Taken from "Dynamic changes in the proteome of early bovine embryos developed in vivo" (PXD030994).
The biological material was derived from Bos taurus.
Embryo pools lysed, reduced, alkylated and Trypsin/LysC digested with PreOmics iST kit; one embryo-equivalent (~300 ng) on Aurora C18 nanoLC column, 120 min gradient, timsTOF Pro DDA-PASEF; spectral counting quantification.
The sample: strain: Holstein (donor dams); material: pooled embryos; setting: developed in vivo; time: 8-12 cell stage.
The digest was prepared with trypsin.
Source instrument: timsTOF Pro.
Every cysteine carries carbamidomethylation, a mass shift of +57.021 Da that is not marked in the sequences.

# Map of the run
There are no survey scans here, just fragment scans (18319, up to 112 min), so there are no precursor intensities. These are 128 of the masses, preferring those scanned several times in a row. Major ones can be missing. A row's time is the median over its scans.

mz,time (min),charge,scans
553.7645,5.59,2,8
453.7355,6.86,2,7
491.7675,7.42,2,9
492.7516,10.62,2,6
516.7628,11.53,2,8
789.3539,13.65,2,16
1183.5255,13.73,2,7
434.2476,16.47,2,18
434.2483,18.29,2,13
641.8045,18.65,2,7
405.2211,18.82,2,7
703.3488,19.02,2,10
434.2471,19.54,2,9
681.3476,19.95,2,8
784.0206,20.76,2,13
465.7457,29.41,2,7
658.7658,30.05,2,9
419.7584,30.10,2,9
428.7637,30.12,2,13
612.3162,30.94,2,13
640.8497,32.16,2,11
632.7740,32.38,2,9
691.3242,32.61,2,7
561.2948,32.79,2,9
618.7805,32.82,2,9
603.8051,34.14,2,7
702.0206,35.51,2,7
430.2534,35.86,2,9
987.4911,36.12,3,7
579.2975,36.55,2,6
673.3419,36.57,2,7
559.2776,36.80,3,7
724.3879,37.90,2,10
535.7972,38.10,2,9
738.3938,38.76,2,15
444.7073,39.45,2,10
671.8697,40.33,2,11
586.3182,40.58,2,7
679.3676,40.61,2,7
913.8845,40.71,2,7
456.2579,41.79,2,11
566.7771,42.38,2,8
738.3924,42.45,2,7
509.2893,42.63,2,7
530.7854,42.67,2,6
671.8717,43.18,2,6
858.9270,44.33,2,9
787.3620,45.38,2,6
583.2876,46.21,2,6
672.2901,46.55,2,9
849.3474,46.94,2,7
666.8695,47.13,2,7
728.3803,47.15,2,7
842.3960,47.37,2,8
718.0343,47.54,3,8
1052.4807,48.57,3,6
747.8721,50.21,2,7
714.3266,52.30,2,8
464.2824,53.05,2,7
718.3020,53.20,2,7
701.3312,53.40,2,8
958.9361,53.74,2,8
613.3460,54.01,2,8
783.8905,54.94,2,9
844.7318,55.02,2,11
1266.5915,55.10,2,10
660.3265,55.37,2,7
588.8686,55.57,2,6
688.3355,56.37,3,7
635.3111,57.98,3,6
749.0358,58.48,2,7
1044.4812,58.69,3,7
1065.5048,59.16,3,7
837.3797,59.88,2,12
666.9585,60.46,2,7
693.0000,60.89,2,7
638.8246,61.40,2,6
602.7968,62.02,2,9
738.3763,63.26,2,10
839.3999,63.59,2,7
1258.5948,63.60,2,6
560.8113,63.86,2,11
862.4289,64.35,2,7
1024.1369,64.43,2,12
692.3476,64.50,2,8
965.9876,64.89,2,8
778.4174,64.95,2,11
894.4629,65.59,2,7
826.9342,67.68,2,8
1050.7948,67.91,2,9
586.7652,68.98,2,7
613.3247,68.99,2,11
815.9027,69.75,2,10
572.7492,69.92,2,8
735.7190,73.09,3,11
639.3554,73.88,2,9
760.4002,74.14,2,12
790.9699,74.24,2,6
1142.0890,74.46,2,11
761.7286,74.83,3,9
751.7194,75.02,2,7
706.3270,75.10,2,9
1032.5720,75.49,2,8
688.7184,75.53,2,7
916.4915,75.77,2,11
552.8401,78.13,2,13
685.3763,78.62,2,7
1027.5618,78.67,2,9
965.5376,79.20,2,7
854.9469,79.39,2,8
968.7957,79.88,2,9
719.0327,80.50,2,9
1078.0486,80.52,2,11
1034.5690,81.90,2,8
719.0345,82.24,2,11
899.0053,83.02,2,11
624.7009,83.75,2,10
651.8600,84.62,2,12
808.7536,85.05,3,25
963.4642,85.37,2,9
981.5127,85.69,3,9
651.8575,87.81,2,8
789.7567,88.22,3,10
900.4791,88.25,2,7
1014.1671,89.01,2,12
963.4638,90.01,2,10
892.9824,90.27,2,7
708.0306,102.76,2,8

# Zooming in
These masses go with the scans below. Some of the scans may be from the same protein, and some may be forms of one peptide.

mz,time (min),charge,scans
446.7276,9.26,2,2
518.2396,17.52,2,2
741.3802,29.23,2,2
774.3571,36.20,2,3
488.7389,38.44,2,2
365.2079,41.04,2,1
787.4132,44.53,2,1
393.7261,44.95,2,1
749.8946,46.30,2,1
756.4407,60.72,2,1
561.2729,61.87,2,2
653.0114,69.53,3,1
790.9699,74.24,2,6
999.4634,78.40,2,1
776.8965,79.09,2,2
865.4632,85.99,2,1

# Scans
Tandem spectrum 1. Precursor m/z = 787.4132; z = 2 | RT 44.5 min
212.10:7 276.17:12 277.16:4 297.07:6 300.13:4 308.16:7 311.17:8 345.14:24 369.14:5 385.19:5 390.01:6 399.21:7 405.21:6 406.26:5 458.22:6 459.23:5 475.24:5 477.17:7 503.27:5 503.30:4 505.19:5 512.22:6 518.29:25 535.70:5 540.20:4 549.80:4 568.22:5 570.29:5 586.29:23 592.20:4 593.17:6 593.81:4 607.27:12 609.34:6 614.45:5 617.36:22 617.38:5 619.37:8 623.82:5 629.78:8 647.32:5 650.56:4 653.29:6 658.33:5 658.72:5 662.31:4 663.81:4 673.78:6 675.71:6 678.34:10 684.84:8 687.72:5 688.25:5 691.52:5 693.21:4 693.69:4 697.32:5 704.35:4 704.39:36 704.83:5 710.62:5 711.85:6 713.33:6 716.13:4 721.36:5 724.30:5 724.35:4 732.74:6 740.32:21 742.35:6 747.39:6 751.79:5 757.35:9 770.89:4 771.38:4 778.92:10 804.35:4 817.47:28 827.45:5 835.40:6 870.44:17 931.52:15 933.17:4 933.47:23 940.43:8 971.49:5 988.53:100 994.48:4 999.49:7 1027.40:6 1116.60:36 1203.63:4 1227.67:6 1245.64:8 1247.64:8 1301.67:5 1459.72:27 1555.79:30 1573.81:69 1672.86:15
Peptide call: LSQEQGNLSVLETR, probability 99%
Protein: Immunoglobulin superfamily member 3 (IGSF3, F1MJ00)
Identified fragments:
276.17	y2
311.17	b3-H2O
345.14	int(SQE)
405.21	y3
458.22	b4
518.29	y4
549.80	y10-H2O^2
586.29	b5
617.36	y5
678.34	y12-H2O^2
704.39	y6
740.32	b7-NH3
757.35	b7
817.47	y7
870.44	b8
931.52	y8
940.43	b9-NH3
988.53	y9
1116.60	y10
1245.64	y11
1573.81	p

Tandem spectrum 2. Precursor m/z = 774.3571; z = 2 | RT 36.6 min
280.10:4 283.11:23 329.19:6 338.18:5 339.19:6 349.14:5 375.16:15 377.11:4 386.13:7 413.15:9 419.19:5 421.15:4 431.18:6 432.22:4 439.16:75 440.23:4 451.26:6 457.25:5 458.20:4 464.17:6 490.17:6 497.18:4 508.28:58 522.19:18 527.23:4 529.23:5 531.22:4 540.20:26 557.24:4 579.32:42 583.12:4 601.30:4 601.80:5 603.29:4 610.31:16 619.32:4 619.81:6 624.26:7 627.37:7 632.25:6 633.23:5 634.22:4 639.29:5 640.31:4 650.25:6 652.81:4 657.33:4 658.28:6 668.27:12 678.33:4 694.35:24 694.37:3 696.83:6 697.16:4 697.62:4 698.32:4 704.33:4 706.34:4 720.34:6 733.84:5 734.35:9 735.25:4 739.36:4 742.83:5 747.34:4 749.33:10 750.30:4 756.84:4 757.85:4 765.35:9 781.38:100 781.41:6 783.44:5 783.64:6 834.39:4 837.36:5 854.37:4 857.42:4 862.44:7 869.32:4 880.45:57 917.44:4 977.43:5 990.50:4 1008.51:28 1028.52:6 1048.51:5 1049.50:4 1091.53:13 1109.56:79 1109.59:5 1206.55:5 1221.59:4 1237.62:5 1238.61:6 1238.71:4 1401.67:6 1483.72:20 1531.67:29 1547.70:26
Peptide call: M[Oxidation]YQTQVSDAGLYR, probability 99%
Protein: Prostaglandin F2 receptor negative regulator (PTGFRN, F1MT41)
Identified fragments:
283.11	a2
338.18	y2
375.16	b3-CH4SO
421.15	b3-H2O
432.22	y8-NH3^2
439.16	b3
451.26	y3
508.28	y4
522.19	b4-H2O
540.20	b4
579.32	y5
610.31	y11-H2O^2
619.32	y11^2
650.25	b5-H2O
668.27	b5
694.35	y6
749.33	b6-H2O
765.35	p-H2O^2
781.38	y7
854.37	b7
862.44	y8-H2O
880.45	y8
990.50	y9-H2O
1008.51	y9
1091.53	y10-H2O
1109.56	y10
1237.62	y11
1238.61	y11 13C
1547.70	p

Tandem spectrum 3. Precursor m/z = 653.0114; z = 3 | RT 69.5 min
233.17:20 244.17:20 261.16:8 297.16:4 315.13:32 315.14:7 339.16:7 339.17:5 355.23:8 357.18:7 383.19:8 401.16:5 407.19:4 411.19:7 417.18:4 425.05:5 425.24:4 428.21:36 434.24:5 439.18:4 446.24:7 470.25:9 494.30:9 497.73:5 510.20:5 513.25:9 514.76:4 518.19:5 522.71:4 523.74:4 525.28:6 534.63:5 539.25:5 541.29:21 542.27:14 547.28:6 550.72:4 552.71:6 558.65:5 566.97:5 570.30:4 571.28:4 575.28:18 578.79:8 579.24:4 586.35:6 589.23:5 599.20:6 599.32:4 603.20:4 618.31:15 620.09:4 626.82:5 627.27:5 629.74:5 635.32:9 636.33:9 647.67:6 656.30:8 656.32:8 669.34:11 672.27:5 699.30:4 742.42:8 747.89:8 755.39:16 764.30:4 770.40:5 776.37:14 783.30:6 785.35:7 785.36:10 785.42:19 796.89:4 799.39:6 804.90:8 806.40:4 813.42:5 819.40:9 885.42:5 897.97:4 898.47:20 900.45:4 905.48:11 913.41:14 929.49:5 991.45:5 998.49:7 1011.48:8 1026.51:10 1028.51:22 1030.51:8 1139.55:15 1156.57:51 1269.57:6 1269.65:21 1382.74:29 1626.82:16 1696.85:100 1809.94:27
Peptide call: FLANEILQENYQHLPK, probability 99%
Protein: Wee1-like protein kinase (WEE2, A0AAA9TMY2)
Identified fragments:
233.17	a2
244.17	y2
261.16	b2
315.13	int(ANE)
428.21	int(LANE)
446.24	b4
470.25	int(NEIL)
494.30	y4
514.76	y8^2
542.27	int(YQHL)
547.28	a5
575.28	b5
578.79	y9^2
626.82	y10-NH3^2
635.32	y10^2
747.89	y12-NH3^2
785.42	y6
804.90	y13-NH3^2
813.42	y13^2
905.48	y15^2
929.49	b8
1011.48	y8-NH3
1028.51	y8
1139.55	y9-NH3
1156.57	y9
1269.65	y10
1382.74	y11
1696.85	y14
1809.94	y15

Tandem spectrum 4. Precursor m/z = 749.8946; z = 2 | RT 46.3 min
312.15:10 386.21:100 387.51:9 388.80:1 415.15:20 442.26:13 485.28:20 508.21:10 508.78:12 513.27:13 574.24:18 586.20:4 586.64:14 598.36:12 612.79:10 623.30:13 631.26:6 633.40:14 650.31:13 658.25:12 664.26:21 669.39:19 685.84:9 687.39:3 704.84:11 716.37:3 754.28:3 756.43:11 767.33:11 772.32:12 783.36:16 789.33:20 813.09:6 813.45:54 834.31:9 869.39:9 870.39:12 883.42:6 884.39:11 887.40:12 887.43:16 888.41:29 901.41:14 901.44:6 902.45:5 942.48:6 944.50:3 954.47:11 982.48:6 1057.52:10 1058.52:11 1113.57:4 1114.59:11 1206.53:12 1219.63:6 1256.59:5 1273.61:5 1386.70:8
Peptide call: LLSQDEGSALVPGGR, probability 90%
Protein: Iron-sulfur cluster assembly factor IBA57, mitochondrial (IBA57, E1BC94)
Identified fragments:
386.21	y4
442.26	b4
485.28	y5
598.36	y6
669.39	y7
756.43	y8
813.45	y9
883.42	b9-H2O
884.39	b9-NH3
901.44	b9
942.48	y10
1057.52	y11
1058.52	y11 13C
1113.57	b11

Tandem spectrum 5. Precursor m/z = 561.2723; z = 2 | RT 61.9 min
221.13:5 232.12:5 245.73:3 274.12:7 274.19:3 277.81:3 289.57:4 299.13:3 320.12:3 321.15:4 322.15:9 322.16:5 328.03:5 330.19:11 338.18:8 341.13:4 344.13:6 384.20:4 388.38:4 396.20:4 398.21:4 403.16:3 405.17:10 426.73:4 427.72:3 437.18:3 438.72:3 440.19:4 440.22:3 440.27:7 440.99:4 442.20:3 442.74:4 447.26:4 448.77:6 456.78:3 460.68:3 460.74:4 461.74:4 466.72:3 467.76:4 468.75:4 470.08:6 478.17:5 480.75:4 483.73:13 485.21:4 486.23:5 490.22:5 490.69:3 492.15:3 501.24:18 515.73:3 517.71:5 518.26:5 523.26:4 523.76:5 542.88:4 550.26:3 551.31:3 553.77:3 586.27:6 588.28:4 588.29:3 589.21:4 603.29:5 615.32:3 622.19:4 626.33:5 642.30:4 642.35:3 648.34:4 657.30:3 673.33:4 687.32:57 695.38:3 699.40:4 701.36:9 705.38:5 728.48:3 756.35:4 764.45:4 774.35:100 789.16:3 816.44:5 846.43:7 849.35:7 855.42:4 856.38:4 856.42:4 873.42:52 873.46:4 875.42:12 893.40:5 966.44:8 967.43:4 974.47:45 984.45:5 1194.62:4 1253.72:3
Peptide call: FTVSWYYR, probability 99%
Protein: Prostaglandin F2 receptor negative regulator (PTGFRN, F1MT41)
Identified fragments:
274.12	int(SW)
321.15	y2-NH3
338.18	y2
437.18	int(SWY)
501.24	y3
603.29	b5-H2O
687.32	y4
756.35	y5-H2O
774.35	y5
856.38	y6-NH3
873.42	y6
974.47	y7

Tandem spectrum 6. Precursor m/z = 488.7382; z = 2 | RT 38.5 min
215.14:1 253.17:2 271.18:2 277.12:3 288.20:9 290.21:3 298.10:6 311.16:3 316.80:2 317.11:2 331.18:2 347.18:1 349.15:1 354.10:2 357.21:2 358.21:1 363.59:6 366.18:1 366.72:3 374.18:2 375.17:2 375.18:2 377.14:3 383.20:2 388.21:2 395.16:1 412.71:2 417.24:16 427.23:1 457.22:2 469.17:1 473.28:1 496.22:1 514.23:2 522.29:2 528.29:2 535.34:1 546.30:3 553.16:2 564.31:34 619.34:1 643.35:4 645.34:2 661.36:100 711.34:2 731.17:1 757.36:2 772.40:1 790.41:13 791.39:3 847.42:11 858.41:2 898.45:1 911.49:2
Peptide call: EGEPFELR, probability 99%
Protein: Prostaglandin F2 receptor negative regulator (PTGFRN, F1MT41)
Identified fragments:
271.18	y2-NH3
277.12	int(FE)
288.20	y2
298.10	b3-H2O
331.18	y5^2
395.16	b4-H2O
417.24	y3
546.30	y4-H2O
564.31	y4
643.35	y5-H2O
661.36	y5
772.40	y6-H2O
790.41	y6
847.42	y7

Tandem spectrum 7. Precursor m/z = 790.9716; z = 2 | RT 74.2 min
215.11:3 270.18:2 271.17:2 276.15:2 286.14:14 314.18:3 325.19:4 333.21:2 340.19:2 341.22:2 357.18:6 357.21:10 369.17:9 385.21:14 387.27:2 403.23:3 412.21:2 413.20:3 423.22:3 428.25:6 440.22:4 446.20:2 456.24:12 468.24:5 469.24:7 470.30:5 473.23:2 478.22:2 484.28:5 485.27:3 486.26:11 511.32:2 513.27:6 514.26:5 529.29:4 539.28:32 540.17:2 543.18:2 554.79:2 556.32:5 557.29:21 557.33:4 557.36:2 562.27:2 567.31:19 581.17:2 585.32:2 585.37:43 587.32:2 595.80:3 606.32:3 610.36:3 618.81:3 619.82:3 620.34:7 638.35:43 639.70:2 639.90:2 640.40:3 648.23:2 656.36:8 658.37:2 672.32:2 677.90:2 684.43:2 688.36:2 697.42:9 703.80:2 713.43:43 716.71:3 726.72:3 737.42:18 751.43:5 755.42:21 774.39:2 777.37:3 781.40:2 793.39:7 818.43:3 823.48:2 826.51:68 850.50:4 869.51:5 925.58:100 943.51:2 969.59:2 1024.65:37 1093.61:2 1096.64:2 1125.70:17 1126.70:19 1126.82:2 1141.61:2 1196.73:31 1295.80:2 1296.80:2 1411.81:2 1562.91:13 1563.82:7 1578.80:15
Peptide call: AVDVATVVIQPTVLR, probability 99%
Protein: Prostaglandin F2 receptor negative regulator (PTGFRN, F1MT41)
Identified fragments:
271.17	y2-NH3
286.14	b3
341.22	int(VIQ)
357.21	a4
385.21	b4
387.27	y3
428.25	a5
456.24	b5
470.30	y4-H2O
529.29	a6
539.28	b6-H2O
557.29	b6
585.37	y5
638.35	b7-H2O
639.90	y12-NH3^2
656.36	b7
713.43	y6
737.42	b8-H2O
755.42	b8
826.51	y7
850.50	b9-H2O
925.58	y8
1024.65	y9
1093.61	b11
1125.70	y10
1126.70	y10 13C
1196.73	y11
1295.80	y12
1296.80	y12 13C

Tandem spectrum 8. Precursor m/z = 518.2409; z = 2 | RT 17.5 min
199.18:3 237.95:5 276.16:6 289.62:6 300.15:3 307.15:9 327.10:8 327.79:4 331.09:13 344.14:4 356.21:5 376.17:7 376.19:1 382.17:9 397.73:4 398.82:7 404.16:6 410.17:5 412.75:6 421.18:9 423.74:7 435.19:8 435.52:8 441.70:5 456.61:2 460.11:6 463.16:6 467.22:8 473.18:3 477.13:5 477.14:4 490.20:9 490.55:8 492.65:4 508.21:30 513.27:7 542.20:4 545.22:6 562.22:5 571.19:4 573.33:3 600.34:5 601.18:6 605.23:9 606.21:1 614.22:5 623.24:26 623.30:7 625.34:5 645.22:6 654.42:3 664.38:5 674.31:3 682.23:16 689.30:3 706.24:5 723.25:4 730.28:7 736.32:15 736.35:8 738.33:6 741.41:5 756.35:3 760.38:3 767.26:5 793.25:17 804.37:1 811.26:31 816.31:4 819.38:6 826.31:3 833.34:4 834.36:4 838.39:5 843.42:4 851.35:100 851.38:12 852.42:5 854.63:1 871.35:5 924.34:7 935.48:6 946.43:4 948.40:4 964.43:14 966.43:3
Peptide call: ALDLDSNCK, probability 99%
Protein: Stress-induced-phosphoprotein 1 (STIP1, Q3ZBZ8)
Identified fragments:
300.15	b3
404.16	y3-NH3
421.18	y3
490.20	y4-H2O
508.21	y4
605.23	y5-H2O
606.21	y5-NH3
623.24	y5
736.32	y6
833.34	y7-H2O
851.35	y7
871.35	b8-H2O
946.43	y8-H2O
964.43	y8

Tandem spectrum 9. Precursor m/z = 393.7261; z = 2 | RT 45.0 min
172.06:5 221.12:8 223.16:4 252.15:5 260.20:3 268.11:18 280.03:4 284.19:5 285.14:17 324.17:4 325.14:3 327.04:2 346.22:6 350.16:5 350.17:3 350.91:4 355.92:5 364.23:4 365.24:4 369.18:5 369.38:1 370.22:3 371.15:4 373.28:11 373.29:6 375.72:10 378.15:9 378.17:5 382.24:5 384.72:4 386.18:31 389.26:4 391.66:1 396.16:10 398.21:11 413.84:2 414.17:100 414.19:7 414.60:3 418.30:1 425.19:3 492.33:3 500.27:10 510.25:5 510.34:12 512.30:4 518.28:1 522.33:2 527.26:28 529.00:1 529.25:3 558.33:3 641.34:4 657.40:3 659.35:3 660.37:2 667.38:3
Peptide call: unknown

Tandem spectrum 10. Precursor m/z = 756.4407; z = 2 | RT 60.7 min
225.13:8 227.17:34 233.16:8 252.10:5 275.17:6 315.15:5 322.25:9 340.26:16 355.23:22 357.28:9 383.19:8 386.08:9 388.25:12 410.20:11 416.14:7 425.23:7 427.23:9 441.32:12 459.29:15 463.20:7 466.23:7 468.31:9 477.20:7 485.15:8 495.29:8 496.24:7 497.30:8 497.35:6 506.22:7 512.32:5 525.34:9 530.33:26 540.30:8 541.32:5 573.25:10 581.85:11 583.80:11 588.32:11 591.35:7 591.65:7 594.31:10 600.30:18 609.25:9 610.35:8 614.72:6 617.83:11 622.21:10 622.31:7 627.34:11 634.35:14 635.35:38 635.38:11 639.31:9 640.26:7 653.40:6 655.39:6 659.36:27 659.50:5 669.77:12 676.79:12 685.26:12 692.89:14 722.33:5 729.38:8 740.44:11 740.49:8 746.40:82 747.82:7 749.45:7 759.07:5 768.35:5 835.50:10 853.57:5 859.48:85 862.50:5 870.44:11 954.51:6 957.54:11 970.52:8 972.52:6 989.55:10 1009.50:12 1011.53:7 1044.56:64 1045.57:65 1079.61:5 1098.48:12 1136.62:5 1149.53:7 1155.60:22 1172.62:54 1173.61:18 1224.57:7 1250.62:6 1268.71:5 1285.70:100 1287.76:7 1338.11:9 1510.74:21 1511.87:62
Peptide call: LILQGQLSEAALQK, probability 99%
Protein: Ganglioside-induced differentiation-associated protein 2 (GDAP2, Q2KIX2)
Identified fragments:
227.17	b2
275.17	y2
340.26	b3
388.25	y3
427.23	int(LQGQ)
459.29	y4
468.31	b4
497.35	a5
525.34	b5
530.33	y5
634.35	y12-H2O^2
635.38	b6-H2O
653.40	b6
659.36	y6
729.38	y7-NH3
746.40	y7
749.45	b7-NH3
835.50	b8-H2O
859.48	y8
970.52	y9-NH3
1044.56	y10
1045.57	y10 13C
1155.60	y11-NH3
1172.62	y11
1285.70	y12
1511.87	p

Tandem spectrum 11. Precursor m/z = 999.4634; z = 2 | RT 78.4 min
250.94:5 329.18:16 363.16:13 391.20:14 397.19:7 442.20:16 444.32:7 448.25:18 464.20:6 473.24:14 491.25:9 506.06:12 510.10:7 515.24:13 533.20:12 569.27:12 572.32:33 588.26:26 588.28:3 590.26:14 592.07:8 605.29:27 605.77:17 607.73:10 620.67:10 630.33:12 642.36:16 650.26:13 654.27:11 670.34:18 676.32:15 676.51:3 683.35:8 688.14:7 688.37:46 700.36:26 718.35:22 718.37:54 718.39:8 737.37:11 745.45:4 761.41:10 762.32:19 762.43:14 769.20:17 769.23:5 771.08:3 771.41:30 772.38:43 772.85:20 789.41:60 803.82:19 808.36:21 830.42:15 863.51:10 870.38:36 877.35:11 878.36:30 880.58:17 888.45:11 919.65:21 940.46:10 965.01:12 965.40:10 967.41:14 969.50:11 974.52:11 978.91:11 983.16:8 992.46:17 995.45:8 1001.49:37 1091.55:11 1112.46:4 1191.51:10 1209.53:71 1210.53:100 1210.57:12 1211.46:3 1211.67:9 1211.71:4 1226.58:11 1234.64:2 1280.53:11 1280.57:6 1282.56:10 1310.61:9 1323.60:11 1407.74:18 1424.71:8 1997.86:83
Peptide call: EIFTNLAPFSEVSDDGEK, probability 90%
Protein: DENN domain containing 10 (DENND10, A0ABI0NIS7)
Identified fragments:
329.18	int(TNL)
473.24	b4-H2O
491.25	b4
588.26	b5-NH3
605.29	b5
650.26	y6
700.36	b6-H2O
718.37	b6
771.41	b7-H2O
772.38	b7-NH3
789.41	b7
878.36	y8
965.40	y9
1112.46	y10
1191.51	y11-H2O
1209.53	y11
1210.53	y11 13C
1280.57	y12

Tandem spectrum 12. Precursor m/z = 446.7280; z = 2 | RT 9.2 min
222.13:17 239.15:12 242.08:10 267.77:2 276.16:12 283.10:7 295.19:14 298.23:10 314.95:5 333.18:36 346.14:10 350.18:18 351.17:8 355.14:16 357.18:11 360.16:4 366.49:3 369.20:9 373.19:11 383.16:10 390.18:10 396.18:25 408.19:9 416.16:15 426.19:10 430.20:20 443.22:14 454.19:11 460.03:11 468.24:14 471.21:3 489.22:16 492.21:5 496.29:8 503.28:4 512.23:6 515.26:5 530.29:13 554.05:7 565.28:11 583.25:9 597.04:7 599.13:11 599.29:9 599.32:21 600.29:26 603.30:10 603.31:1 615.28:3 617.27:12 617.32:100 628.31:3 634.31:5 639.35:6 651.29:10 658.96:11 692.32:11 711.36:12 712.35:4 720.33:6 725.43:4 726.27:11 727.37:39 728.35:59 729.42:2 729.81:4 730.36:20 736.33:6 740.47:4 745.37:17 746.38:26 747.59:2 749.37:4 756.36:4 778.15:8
Peptide call: FQNGIGEK, probability 99%
Protein: Peroxisomal carnitine O-octanoyltransferase (CROT, O19094)
Identified fragments:
276.16	y2
333.18	y3
357.18	int(GIGE)
373.19	y7^2
390.18	b3
503.28	y5
599.29	b6-H2O
599.32	y6-H2O
600.29	y6-NH3
617.32	y6
727.37	y7-H2O
728.35	b7-H2O
745.37	y7

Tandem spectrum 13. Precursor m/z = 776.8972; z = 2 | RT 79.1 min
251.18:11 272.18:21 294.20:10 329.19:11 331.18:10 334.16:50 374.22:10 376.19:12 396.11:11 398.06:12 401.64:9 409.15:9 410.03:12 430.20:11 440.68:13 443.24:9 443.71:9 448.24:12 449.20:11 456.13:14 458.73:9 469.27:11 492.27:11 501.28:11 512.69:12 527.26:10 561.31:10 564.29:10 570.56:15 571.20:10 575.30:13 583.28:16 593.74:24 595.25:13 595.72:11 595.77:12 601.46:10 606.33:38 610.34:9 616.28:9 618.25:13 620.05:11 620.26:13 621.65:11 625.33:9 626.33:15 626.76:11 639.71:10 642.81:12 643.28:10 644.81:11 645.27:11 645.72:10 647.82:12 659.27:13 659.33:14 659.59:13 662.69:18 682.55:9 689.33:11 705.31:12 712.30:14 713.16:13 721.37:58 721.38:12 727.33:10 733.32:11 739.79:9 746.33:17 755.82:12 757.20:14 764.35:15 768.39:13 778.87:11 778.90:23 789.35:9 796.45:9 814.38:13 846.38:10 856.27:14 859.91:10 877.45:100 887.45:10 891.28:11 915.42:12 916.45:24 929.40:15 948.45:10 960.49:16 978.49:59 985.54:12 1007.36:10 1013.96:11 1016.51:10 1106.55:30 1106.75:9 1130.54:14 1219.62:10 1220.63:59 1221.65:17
Peptide call: FWLQTGVDGFQVR, probability 99%
Protein: SLC3A2 protein (SLC3A2, Q08DL0)
Identified fragments:
334.16	b2
575.30	b4
606.33	y5
610.34	y11^2
659.33	b5-NH3
721.37	y6
768.39	p-NH3^2
877.45	y8
960.49	y9-H2O
978.49	y9
1106.55	y10
1219.62	y11

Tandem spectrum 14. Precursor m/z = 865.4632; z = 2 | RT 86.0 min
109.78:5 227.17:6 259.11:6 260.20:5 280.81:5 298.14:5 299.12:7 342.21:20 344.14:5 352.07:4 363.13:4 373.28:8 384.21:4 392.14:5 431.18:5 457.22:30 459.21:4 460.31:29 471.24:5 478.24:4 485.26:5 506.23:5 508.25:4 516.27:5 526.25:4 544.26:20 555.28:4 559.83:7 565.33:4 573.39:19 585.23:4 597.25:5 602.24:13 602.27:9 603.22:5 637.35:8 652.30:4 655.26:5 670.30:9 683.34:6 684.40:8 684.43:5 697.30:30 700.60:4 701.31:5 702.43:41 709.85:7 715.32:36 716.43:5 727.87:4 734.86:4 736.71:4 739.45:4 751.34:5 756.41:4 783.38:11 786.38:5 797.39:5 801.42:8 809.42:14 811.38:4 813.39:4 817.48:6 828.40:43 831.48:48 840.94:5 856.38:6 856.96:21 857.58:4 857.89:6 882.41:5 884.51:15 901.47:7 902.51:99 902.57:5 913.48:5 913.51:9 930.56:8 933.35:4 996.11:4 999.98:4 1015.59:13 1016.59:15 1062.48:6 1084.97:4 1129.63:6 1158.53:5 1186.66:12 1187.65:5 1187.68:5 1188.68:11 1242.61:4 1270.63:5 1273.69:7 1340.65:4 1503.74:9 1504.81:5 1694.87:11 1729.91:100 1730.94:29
Peptide call: LLDDSGNIAEELSILK, probability 99%
Protein: Selenoprotein F (SELENOF, A8YXY3)
Identified fragments:
227.17	b2
260.20	y2
342.21	b3
344.14	int(LDD)
373.28	y3
431.18	int(LDDS)
457.22	b4
459.21	int(EELS)
460.31	y4
516.27	a5
526.25	b5-H2O
544.26	b5
565.33	y10^2
573.39	y5
637.35	y12^2
684.43	y6-H2O
697.30	b7-H2O
702.43	y6
715.32	b7
811.38	b8-NH3
828.40	b8
831.48	y7
856.96	p-NH3^2
882.41	b9-NH3
884.51	y8-H2O
902.51	y8
1015.59	y9
1016.59	y9 13C
1129.63	y10
1186.66	y11
1242.61	a12
1270.63	b12
1273.69	y12
1503.74	y14
1729.91	p

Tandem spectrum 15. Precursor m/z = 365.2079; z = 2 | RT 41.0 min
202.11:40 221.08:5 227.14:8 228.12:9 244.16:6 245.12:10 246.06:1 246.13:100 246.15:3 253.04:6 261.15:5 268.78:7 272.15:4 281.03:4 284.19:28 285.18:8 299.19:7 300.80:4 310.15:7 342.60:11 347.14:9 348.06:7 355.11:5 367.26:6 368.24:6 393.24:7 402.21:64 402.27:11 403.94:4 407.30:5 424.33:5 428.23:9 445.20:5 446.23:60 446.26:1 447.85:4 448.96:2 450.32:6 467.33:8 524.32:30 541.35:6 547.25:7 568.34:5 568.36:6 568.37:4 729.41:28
Peptide call: GVFAAHK, probability 45%
Protein: Pleckstrin homology domain-containing family A member 8 (PLEKHA8, A0AAF7AL81), if the peptide is right
Identified fragments:
428.23	b5-H2O
446.23	b5

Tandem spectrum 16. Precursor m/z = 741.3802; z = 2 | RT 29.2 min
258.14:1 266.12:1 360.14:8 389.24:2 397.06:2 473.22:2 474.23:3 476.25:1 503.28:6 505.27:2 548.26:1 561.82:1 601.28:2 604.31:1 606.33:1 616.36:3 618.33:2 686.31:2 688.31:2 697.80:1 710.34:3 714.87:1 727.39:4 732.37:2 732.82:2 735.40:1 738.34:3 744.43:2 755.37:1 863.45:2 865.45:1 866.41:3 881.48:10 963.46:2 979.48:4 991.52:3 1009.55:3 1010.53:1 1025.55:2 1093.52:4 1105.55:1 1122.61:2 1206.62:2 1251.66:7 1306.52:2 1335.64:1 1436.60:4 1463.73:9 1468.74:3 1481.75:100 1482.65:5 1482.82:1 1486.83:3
Peptide call: TEELQHQLNLEK, probability 99%
Protein: Wee1-like protein kinase (WEE2, A0AAA9TMY2)
Identified fragments:
258.14	y2-H2O
360.14	b3
389.24	y3
473.22	b4
503.28	y4
505.27	y8^2
561.82	y9^2
601.28	b5
616.36	y5
710.34	a6
727.39	y6-NH3
732.37	p-H2O^2
738.34	b6
744.43	y6
866.41	b7
881.48	y7
979.48	b8
991.52	y8-H2O
1009.55	y8
1093.52	b9
1122.61	y9
1206.62	b10
1251.66	y10
1335.64	b11
1481.75	p

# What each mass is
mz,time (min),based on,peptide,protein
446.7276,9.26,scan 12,FQNGIGEK,CROT
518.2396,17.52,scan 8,ALDLDSNCK,STIP1
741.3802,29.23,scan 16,TEELQHQLNLEK,WEE2
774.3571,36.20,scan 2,M[Oxidation]YQTQVSDAGLYR,PTGFRN
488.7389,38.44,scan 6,EGEPFELR,PTGFRN
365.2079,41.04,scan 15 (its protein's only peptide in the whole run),GVFAAHK (only a guess),"PLEKHA8, if the peptide is right (rests on one peptide)"
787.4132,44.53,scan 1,LSQEQGNLSVLETR,IGSF3
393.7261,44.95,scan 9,not assigned,-
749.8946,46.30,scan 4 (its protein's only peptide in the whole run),LLSQDEGSALVPGGR,IBA57 (rests on one peptide)
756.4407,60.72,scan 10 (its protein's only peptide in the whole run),LILQGQLSEAALQK,GDAP2 (rests on one peptide)
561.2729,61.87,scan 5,FTVSWYYR,PTGFRN
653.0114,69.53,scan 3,FLANEILQENYQHLPK,WEE2
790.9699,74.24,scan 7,AVDVATVVIQPTVLR,PTGFRN
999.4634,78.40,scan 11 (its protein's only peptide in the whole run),EIFTNLAPFSEVSDDGEK,DENND10 (rests on one peptide)
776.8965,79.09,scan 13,FWLQTGVDGFQVR,SLC3A2
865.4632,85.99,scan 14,LLDDSGNIAEELSILK,SELENOF

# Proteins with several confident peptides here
- Scans 2, 5, 6 and 7: 4 peptides of Prostaglandin F2 receptor negative regulator (PTGFRN, F1MT41). These scans cover residues 161-168, 266-280, 443-450 and 642-654 of its 879 residues.
- Scans 3 and 16: 2 peptides of Wee1-like protein kinase (WEE2, A0AAA9TMY2). These scans cover residues 402-417 and 496-507 of its 566 residues.